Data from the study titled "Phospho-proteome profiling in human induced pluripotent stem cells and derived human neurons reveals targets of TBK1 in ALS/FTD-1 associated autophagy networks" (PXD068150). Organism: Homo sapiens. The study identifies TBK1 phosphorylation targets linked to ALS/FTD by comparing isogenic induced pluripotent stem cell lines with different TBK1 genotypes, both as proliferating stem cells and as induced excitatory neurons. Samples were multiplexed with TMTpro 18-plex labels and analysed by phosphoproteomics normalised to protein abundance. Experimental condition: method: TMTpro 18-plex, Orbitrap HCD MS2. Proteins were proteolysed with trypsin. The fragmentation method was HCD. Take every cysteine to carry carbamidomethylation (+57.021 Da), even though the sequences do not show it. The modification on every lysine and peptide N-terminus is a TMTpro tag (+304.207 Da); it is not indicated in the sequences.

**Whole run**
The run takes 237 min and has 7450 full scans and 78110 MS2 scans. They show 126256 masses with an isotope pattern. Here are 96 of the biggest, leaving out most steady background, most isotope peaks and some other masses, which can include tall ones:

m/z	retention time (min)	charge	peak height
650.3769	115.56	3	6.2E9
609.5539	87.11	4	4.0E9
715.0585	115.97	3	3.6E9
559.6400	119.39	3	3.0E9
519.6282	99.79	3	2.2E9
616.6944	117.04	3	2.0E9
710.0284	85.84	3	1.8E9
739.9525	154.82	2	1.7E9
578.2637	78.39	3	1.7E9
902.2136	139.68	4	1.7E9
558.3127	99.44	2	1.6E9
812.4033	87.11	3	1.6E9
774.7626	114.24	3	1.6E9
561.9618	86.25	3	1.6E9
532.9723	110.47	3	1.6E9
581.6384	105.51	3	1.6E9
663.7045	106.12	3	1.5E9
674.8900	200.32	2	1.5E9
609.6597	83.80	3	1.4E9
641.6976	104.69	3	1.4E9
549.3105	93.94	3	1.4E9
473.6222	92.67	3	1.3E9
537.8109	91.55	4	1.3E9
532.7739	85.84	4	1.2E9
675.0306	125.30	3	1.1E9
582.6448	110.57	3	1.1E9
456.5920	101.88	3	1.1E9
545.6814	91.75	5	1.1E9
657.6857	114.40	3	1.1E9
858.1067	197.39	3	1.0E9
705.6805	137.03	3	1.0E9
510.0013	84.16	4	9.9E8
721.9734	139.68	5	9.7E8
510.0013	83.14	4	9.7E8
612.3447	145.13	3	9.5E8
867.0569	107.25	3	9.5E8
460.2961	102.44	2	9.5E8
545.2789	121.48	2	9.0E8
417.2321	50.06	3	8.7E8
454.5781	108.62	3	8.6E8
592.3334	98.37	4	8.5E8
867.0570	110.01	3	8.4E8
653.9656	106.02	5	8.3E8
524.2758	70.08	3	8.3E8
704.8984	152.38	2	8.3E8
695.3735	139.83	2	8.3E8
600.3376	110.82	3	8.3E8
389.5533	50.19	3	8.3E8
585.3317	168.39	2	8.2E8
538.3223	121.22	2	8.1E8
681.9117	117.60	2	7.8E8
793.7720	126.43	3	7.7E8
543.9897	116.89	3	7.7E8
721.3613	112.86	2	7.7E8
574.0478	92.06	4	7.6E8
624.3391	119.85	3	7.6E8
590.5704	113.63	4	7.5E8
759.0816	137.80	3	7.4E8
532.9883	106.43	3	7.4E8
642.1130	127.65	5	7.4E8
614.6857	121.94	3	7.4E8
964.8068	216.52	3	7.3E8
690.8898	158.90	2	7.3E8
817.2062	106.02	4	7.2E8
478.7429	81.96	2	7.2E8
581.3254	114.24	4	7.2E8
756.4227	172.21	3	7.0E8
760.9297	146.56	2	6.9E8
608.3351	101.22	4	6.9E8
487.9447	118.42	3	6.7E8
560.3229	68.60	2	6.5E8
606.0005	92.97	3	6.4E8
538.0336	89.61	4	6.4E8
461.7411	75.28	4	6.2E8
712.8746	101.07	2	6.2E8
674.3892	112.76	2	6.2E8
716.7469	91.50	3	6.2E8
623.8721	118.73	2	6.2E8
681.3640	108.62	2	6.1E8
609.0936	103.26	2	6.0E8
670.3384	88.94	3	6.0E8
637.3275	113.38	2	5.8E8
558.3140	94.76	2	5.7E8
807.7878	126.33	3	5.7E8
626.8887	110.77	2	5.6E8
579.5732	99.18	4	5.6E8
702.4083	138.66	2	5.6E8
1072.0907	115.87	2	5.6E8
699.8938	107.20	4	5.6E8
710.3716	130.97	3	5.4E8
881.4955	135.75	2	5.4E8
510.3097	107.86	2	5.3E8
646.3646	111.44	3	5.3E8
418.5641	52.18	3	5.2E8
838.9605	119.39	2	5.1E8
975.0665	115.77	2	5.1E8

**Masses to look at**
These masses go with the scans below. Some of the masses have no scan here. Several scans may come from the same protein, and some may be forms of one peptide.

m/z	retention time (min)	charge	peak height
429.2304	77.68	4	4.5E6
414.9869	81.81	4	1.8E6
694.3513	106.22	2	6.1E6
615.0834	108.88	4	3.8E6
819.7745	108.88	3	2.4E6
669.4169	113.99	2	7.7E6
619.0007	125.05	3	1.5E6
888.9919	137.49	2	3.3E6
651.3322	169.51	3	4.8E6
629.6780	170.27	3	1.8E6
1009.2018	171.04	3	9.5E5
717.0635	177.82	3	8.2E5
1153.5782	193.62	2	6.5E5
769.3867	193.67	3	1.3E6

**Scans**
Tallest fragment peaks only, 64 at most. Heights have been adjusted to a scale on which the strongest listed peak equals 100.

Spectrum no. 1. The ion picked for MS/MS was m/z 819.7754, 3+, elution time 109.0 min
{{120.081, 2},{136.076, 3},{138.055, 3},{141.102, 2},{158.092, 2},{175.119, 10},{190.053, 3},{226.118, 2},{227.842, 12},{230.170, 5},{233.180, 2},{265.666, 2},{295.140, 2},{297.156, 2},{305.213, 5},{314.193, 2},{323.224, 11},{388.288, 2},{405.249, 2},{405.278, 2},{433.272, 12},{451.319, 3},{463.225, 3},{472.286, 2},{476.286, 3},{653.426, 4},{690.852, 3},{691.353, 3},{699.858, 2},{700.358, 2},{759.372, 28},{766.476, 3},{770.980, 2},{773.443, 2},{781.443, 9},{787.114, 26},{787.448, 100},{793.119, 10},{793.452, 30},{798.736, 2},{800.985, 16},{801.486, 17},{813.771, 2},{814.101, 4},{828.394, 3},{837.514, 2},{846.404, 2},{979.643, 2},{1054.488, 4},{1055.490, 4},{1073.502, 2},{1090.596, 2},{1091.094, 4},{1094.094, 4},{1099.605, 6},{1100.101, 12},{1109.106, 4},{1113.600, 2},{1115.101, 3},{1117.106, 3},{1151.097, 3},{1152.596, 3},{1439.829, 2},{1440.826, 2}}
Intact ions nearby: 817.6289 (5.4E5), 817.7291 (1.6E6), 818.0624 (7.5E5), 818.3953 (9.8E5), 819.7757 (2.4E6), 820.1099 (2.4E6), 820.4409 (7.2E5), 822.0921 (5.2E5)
Peptide: KLEGIRPES(+79.97)PAQGSGSR (0.90)
Annotation: 175.119: y1 | 463.225: y5 | 759.372: y8 | 979.643: b3 | 653.426: b6^2+ | 766.476: b8^2+ | 158.092: y1-17 | 828.394: y9-98 | 1054.488: y11-98 | 690.852: y14-98^2+ | 800.985: b9-98^2+ | 787.114: prec-98^3+ | 813.771: prec-18^3+ | 814.101: prec-17^3+ | 297.156: internal PAQ | 305.213: cleaved tag | 691.353: y14-98^2+ isotope | 801.486: b9-98^2+ isotope | 1055.490: y11-98 isotope

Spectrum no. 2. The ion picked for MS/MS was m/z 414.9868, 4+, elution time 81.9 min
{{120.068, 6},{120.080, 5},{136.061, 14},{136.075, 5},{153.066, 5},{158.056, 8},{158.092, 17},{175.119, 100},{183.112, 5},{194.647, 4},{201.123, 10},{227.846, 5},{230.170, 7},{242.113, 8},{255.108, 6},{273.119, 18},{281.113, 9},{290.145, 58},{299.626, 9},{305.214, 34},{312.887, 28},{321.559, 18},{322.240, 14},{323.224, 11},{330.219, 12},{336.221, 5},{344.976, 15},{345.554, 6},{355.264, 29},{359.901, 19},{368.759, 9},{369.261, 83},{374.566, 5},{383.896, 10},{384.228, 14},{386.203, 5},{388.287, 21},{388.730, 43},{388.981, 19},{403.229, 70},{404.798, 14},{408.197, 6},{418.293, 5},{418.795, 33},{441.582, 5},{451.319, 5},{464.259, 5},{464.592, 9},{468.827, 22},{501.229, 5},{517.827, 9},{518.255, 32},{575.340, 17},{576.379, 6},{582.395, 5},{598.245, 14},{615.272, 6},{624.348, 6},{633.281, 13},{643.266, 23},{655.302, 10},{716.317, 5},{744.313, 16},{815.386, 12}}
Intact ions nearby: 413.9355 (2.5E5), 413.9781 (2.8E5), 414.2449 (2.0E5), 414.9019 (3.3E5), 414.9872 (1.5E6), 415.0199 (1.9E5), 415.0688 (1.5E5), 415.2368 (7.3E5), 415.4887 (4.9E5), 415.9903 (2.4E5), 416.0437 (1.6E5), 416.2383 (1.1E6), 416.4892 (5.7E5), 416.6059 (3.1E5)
Peptide: unknown

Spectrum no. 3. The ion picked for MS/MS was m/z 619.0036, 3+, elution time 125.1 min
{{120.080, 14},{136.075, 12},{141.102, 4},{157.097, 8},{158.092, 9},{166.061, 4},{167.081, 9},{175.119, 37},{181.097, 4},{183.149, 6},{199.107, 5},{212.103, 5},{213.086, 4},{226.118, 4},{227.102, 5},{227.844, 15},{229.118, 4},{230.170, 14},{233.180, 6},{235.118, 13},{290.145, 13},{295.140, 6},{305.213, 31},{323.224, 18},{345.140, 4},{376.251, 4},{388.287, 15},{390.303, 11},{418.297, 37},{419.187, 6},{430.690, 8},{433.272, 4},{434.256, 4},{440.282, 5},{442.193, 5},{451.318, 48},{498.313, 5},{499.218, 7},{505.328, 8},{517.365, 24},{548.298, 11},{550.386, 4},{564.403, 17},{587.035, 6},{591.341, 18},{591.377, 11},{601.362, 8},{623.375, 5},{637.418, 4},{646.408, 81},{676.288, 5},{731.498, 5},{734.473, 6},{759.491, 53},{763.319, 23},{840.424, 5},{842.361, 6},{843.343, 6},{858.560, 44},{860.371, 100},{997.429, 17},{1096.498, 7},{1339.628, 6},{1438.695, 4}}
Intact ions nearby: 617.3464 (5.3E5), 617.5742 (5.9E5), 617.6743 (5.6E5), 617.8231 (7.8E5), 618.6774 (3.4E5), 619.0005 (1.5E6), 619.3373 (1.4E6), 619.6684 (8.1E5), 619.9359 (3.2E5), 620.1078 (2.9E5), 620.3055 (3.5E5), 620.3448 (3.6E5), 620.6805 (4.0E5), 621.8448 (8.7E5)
Peptide: LVEIVHPSQEEDR (0.99)
Annotation: 175.119: y1 | 290.145: y2 | 419.187: y3 | 676.288: y5 | 763.319: y6 | 860.371: y7 | 430.690: y7^2+ | 997.429: y8 | 499.218: y8^2+ | 1096.498: y9 | 418.297: b1 | 517.365: b2 | 646.408: b3 | 759.491: b4 | 858.560: b5 | 498.313: b6^2+ | 158.092: y1-17 | 842.361: y7-18 | 843.343: y7-17 | 390.303: a1 | 731.498: a4 | 229.118: internal VE | 235.118: internal HP | 345.140: internal SQE | 442.193: internal PSQE | 305.213: cleaved tag

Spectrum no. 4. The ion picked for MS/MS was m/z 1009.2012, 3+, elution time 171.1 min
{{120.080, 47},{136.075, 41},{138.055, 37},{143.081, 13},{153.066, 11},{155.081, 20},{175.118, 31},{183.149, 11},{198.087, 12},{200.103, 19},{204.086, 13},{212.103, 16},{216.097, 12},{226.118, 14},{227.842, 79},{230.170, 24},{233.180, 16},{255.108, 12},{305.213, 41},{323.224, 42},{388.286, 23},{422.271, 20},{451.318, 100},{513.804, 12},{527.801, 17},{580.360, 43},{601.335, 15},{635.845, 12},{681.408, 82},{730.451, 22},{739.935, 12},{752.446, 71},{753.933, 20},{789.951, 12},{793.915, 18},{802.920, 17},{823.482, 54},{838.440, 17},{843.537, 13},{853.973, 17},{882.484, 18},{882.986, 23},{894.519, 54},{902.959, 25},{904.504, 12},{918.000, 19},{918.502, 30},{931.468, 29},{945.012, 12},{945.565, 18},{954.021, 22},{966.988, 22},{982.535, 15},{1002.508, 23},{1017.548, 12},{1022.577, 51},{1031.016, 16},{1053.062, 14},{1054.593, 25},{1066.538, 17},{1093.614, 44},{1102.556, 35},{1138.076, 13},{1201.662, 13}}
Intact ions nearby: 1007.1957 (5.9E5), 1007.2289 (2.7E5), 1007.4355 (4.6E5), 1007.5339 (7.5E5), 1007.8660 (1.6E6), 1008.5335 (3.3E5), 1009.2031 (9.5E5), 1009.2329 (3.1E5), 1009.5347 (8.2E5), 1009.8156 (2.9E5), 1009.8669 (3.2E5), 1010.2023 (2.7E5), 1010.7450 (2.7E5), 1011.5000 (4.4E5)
Peptide: LRSS(+79.97)LIFSTSQAEGAAGAAAATEK (0.60); or LRS(+79.97)SLIFSTSQAEGAAGAAAATEK (0.40)
The doubt is over which residue is modified.
Annotation for the first candidate: 451.318: y1 | 580.360: y2 | 681.408: y3 | 752.446: y4 | 823.482: y5 | 894.519: y6 | 1022.577: y8 | 1093.614: y9 | 1054.593: b6 | 527.801: b6^2+ | 1201.662: b7 | 601.335: b7^2+ | 802.920: b11^2+ | 838.440: b12^2+ | 902.959: b13^2+ | 931.468: b14^2+ | 966.988: b15^2+ | 1002.508: b16^2+ | 1031.016: b17^2+ | 1066.538: b18^2+ | 730.451: b4-98 | 843.537: b5-98 | 422.271: b5-98^2+ | 635.845: b8-18^2+ | 753.933: b11-98^2+ | 793.915: b11-18^2+ | 853.973: b13-98^2+ | 882.484: b14-98^2+ | 918.000: b15-98^2+ | 1017.548: b18-98^2+ | 1053.062: b19-98^2+ | 143.081: internal AA | 198.087: internal SQ-18 | 200.103: internal QA | 216.097: internal SQ | 120.080: Imm-F | 305.213: cleaved tag | 882.986: b14-98^2+ isotope | 918.502: b15-98^2+ isotope

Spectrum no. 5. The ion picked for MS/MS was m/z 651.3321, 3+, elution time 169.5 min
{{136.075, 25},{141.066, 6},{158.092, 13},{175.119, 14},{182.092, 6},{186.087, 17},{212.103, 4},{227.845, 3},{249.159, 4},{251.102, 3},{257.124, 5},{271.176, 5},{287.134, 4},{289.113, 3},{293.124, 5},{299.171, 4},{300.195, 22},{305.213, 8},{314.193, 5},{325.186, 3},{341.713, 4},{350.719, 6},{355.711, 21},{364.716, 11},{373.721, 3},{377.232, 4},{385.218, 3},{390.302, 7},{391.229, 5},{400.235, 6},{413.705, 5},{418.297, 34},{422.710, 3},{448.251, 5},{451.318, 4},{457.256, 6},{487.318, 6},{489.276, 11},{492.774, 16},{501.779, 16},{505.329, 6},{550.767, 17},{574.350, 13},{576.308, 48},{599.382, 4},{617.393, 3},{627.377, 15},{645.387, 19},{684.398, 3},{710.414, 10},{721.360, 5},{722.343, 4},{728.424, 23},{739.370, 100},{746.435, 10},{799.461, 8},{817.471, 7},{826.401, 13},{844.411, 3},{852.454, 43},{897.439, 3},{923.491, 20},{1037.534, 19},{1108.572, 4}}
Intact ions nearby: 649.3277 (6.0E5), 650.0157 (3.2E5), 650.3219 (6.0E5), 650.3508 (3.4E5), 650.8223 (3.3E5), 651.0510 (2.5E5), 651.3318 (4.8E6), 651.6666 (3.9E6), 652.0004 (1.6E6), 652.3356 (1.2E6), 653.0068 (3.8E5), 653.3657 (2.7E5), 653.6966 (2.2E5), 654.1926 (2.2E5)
Peptide: LSS(+79.97)ATANALYSSNLR (0.95)
Annotation: 175.119: y1 | 489.276: y4 | 576.308: y5 | 739.370: y6 | 852.454: y7 | 923.491: y8 | 1037.534: y9 | 1108.572: y10 | 418.297: b1 | 505.329: b2 | 844.411: b5 | 158.092: y1-17 | 271.176: y2-17 | 385.218: y3-17 | 721.360: y6-18 | 722.343: y6-17 | 487.318: b2-18 | 574.350: b3-98 | 645.387: b4-98 | 746.435: b5-98 | 826.401: b5-18 | 817.471: b6-98 | 897.439: b6-18 | 390.302: a1 | 186.087: internal AN | 251.102: internal YS | 257.124: internal ANA | 287.134: internal TAN | 289.113: internal SSN | 299.171: internal NAL | 136.075: Imm-Y | 305.213: cleaved tag

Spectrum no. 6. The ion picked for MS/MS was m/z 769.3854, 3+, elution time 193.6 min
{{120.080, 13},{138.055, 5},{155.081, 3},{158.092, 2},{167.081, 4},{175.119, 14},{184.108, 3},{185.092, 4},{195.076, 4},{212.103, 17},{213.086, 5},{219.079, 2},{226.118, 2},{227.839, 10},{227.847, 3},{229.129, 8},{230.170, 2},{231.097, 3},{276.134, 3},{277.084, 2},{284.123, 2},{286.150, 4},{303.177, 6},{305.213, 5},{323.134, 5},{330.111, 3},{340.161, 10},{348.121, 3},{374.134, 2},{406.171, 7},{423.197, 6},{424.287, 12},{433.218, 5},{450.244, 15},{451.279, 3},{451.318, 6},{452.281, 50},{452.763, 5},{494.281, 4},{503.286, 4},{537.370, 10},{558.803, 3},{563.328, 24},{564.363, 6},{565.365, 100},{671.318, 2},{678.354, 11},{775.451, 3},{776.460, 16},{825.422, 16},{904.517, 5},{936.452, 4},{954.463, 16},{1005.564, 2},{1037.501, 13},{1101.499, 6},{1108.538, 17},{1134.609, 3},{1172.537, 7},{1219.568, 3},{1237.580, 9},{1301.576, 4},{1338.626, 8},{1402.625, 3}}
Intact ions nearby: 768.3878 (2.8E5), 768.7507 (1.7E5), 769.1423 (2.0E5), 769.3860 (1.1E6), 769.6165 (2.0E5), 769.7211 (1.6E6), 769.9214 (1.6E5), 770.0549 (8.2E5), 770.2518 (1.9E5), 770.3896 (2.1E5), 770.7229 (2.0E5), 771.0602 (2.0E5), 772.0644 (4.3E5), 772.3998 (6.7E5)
Peptide: FIPNQTEAM(+15.99)EFDIFQR (0.99)
Annotation: 175.119: y1 | 303.177: y2 | 450.244: y3 | 563.328: y4 | 678.354: y5 | 825.422: y6 | 954.463: y7 | 1101.499: y8 | 1172.537: y9 | 1301.576: y10 | 1402.625: y11 | 452.281: b1 | 565.365: b2 | 776.460: b4 | 904.517: b5 | 1005.564: b6 | 1134.609: b7 | 158.092: y1-17 | 286.150: y2-17 | 433.218: y3-17 | 936.452: y7-18 | 1037.501: y8-64 | 1108.538: y9-64 | 1237.580: y10-64 | 1338.626: y11-64 | 424.287: a1 | 537.370: a2 | 184.108: internal PN-28 | 212.103: internal PN | 213.086: internal TE-18 | 219.079: internal AM(+15.99) | 231.097: internal TE | 276.134: internal FQ | 277.084: internal M(+15.99)E | 330.111: internal EAM(+15.99)-18 | 340.161: internal PNQ | 348.121: internal EAM(+15.99) | 120.080: Imm-F | 305.213: cleaved tag

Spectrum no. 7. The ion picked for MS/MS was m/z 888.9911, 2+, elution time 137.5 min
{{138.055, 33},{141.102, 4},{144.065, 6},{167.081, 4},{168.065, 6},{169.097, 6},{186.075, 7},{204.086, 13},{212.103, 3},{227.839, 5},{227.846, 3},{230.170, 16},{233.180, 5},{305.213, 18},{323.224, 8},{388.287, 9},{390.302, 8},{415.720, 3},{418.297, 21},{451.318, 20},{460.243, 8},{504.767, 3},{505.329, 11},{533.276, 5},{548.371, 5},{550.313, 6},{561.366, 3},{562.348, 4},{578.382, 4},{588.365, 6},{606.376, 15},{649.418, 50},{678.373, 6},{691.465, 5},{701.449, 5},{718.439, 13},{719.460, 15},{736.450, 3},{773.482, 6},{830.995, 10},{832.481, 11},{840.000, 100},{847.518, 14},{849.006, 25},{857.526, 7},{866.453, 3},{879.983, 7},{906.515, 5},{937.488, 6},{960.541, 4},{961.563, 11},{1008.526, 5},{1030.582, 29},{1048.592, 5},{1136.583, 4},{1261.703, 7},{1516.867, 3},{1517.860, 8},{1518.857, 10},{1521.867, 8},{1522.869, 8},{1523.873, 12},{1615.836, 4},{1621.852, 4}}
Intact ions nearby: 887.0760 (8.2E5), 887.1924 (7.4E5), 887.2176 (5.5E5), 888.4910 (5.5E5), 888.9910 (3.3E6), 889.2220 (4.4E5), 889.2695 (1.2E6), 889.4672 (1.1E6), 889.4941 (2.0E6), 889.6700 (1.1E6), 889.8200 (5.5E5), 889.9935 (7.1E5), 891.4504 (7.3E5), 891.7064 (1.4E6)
Peptide: LSTIQNS(+79.97)PTK (0.98)
Annotation: 451.318: y1 | 649.418: y3 | 418.297: b1 | 505.329: b2 | 606.376: b3 | 719.460: b4 | 847.518: b5 | 961.563: b6 | 718.439: y4-98 | 832.481: y5-98 | 960.541: y6-98 | 1261.703: y9-98 | 588.365: b3-18 | 701.449: b4-18 | 1030.582: b7-98 | 390.302: a1 | 578.382: a3 | 691.465: a4 | 840.000: prec-98^2+ | 879.983: prec-18^2+ | 305.213: cleaved tag

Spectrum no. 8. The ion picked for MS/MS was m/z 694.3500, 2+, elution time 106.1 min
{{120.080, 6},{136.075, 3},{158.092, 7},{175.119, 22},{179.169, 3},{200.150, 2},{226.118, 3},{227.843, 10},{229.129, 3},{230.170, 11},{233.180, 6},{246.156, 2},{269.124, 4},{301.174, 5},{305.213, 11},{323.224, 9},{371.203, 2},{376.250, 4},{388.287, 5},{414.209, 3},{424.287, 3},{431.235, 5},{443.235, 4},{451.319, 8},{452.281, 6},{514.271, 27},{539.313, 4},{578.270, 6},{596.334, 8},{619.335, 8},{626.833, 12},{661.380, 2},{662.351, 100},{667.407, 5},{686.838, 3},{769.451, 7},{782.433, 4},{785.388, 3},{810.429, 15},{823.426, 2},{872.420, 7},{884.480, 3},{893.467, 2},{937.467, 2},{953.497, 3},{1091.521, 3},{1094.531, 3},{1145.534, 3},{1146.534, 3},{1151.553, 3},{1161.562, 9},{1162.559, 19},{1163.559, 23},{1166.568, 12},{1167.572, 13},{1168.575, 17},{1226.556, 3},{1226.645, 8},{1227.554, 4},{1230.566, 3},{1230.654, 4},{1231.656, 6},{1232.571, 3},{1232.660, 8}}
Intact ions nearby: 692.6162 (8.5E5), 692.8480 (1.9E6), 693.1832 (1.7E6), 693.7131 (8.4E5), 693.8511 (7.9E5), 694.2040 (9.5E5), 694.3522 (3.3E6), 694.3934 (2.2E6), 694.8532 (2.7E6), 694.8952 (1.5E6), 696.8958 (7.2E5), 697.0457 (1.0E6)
Peptide: FSGVDM(+15.99)NAAR (0.99)
Annotation: 175.119: y1 | 246.156: y2 | 431.235: y4 | 578.270: y5 | 452.281: b1 | 539.313: b2 | 596.334: b3 | 810.429: b5 | 158.092: y1-17 | 229.129: y2-17 | 414.209: y4-17 | 514.271: y5-64 | 785.388: y8-64 | 872.420: y9-64 | 893.467: b6-64 | 424.287: a1 | 782.433: a5 | 662.351: prec-64^2+ | 120.080: Imm-F | 305.213: cleaved tag

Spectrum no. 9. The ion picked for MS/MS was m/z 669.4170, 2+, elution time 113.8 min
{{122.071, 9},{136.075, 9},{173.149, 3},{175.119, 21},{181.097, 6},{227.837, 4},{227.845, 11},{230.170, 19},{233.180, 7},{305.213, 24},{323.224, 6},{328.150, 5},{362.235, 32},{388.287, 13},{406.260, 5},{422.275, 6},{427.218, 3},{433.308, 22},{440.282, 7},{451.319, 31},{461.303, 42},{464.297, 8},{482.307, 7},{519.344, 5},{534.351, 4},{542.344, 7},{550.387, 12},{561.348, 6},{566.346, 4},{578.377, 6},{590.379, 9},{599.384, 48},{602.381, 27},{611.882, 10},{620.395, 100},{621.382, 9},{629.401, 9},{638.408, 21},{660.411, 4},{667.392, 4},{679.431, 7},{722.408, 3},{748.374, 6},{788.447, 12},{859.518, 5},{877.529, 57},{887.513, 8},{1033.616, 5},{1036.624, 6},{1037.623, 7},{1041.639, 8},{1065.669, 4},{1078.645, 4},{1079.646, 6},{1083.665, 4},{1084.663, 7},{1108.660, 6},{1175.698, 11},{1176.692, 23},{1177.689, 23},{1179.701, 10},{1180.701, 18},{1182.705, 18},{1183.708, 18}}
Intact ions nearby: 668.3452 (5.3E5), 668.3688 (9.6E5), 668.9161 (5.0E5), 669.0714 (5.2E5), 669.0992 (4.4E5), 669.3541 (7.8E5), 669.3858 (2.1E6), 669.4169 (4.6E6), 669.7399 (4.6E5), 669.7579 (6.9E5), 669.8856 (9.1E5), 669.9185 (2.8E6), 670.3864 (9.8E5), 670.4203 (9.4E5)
Peptide: GVPTEVK (0.99)
Annotation: 451.319: y1 | 550.387: y2 | 679.431: y3 | 877.529: y5 | 362.235: b1 | 461.303: b2 | 788.447: b5 | 887.513: b6 | 859.518: y5-18 | 433.308: a2 | 660.411: prec-18^2+ | 328.150: internal PTE | 427.218: internal VPTE | 305.213: cleaved tag

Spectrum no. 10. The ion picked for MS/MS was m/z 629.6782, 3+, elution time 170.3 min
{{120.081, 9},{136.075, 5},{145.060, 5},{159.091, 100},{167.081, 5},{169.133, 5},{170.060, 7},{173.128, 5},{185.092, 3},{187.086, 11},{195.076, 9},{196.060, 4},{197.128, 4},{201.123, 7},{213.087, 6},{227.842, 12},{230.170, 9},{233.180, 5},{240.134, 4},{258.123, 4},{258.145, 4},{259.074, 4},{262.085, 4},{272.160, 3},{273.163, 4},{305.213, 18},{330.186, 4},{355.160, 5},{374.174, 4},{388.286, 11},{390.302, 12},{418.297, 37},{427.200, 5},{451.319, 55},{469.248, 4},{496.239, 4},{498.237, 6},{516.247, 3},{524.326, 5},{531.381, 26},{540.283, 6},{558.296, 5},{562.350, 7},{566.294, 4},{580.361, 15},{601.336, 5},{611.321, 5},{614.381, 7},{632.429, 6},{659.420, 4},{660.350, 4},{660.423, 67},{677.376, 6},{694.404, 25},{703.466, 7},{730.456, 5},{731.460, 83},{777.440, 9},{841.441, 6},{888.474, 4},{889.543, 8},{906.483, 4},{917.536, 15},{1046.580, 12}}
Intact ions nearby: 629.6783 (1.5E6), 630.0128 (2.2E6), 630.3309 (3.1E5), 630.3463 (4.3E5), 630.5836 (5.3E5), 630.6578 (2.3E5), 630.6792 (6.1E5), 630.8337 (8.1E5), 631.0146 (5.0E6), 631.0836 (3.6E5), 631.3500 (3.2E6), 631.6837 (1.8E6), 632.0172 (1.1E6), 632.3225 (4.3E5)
Peptide: ILEAWEM(+15.99)NEK (0.99)
Annotation: 451.319: y1 | 580.361: y2 | 694.404: y3 | 841.441: y4 | 418.297: b1 | 531.381: b2 | 660.423: b3 | 731.460: b4 | 917.536: b5 | 1046.580: b6 | 562.350: y2-18 | 677.376: y3-17 | 777.440: y4-64 | 906.483: y5-64 | 390.302: a1 | 632.429: a3 | 703.466: a4 | 889.543: a5 | 258.123: internal AW | 262.085: internal M(+15.99)N | 159.091: Imm-W | 305.213: cleaved tag

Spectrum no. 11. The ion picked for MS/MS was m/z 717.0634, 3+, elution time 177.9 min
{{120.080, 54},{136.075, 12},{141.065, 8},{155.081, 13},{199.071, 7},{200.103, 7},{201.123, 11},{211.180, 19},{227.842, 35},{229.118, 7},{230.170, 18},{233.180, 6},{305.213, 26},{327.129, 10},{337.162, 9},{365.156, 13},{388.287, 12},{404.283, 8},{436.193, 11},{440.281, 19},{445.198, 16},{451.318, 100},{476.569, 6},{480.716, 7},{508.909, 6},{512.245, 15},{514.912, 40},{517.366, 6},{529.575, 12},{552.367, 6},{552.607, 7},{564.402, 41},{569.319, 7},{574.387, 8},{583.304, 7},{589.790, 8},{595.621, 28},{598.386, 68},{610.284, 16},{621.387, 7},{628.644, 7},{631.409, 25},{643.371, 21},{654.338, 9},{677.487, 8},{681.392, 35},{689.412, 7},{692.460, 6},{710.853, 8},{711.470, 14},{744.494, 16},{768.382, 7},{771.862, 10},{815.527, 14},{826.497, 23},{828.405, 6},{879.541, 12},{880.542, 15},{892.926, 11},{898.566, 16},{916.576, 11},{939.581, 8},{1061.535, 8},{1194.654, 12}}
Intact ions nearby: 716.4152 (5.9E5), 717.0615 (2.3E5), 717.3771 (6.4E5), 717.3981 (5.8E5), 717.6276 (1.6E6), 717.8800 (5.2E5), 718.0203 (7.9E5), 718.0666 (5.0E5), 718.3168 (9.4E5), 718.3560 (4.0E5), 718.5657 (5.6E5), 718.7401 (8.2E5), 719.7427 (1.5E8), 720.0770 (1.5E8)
Peptide: VIGGIATIANSES(+79.97)TK (0.75); or VIGGIATIANS(+79.97)ESTK (0.20)
The doubt is over which residue is modified.
Annotation for the first candidate: 451.318: y1 | 552.367: y2 | 404.283: b1 | 517.366: b2 | 574.387: b3 | 631.409: b4 | 744.494: b5 | 815.527: b6 | 916.576: b7 | 621.387: y3-98 | 898.566: b7-18 | 305.213: cleaved tag

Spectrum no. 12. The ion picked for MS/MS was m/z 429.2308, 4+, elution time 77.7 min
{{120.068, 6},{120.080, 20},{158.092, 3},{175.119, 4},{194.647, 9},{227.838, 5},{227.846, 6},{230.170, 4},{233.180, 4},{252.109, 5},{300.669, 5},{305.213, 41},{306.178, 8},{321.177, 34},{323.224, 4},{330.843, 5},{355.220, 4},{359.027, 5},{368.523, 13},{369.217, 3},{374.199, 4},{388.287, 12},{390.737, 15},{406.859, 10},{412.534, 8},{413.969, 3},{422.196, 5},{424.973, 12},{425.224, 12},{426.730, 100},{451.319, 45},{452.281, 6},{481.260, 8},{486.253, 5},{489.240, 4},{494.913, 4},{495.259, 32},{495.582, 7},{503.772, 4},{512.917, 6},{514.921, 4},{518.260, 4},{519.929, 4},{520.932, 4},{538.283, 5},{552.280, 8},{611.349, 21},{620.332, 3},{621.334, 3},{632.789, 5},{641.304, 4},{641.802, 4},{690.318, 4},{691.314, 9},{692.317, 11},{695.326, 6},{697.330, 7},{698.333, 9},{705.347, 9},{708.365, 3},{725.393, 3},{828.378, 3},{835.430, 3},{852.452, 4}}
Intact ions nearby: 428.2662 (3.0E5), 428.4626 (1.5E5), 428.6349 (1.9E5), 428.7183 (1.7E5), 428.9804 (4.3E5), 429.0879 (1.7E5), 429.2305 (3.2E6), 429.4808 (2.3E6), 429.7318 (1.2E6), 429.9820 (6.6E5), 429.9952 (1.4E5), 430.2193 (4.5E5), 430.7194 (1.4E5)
Peptide: FREDHNCK (0.99)
Annotation: 451.319: y1 | 611.349: y2 | 306.178: y2^2+ | 725.393: y3 | 489.240: y5^2+ | 452.281: b1 | 369.217: b3^2+ | 852.452: b4 | 426.730: b4^2+ | 495.259: b5^2+ | 552.280: b6^2+ | 368.523: b6^3+ | 708.365: y3-17 | 835.430: b4-17 | 486.253: b5-18^2+ | 424.973: prec-17^4+ | 252.109: internal HN | 120.080: Imm-F | 305.213: cleaved tag | 425.224: prec-17^4+ isotope

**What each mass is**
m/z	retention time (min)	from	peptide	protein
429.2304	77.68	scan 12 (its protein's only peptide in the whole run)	FREDHNCK	GALNT7 (rests on one peptide)
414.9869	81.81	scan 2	unknown	-
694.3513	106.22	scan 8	FSGVDM(+15.99)NAAR	HERC4
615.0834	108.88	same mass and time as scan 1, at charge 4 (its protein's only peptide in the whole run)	KLEGIRPES(+79.97)PAQGSGSR	PALD1 (rests on one peptide)
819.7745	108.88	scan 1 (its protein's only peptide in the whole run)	KLEGIRPES(+79.97)PAQGSGSR	PALD1 (rests on one peptide)
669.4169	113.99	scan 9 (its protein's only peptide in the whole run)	GVPTEVK	HAUS7 (rests on one peptide)
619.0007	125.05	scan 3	LVEIVHPSQEEDR	PPP6R3
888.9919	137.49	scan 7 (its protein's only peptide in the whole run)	LSTIQNS(+79.97)PTK	SLX4IP (rests on one peptide)
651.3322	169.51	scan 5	LSS(+79.97)ATANALYSSNLR	FAM83H
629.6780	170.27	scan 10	ILEAWEM(+15.99)NEK	PPP6R3
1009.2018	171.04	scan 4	LRSS(+79.97)LIFSTSQAEGAAGAAAATEK (site uncertain)	FAM83H
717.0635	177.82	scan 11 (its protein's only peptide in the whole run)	VIGGIATIANSES(+79.97)TK (site uncertain)	SORCS3 (rests on one peptide)
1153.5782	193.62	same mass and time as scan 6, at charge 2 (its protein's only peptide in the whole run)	FIPNQTEAM(+15.99)EFDIFQR	EPB41L4B (rests on one peptide)
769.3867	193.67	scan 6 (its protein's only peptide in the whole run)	FIPNQTEAM(+15.99)EFDIFQR	EPB41L4B (rests on one peptide)

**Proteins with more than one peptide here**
- Scans 3 and 10: 2 peptides of Serine/threonine-protein phosphatase 6 regulatory subunit 3 (PPP6R3, Q5H9R7). These scans cover residues 195-207 and 437-446 of its 873 residues.
- Scans 4 and 5: 2 peptides of Protein FAM83H (FAM83H, Q6ZRV2). These scans cover residues 682-705 and 1023-1037 of its 1179 residues.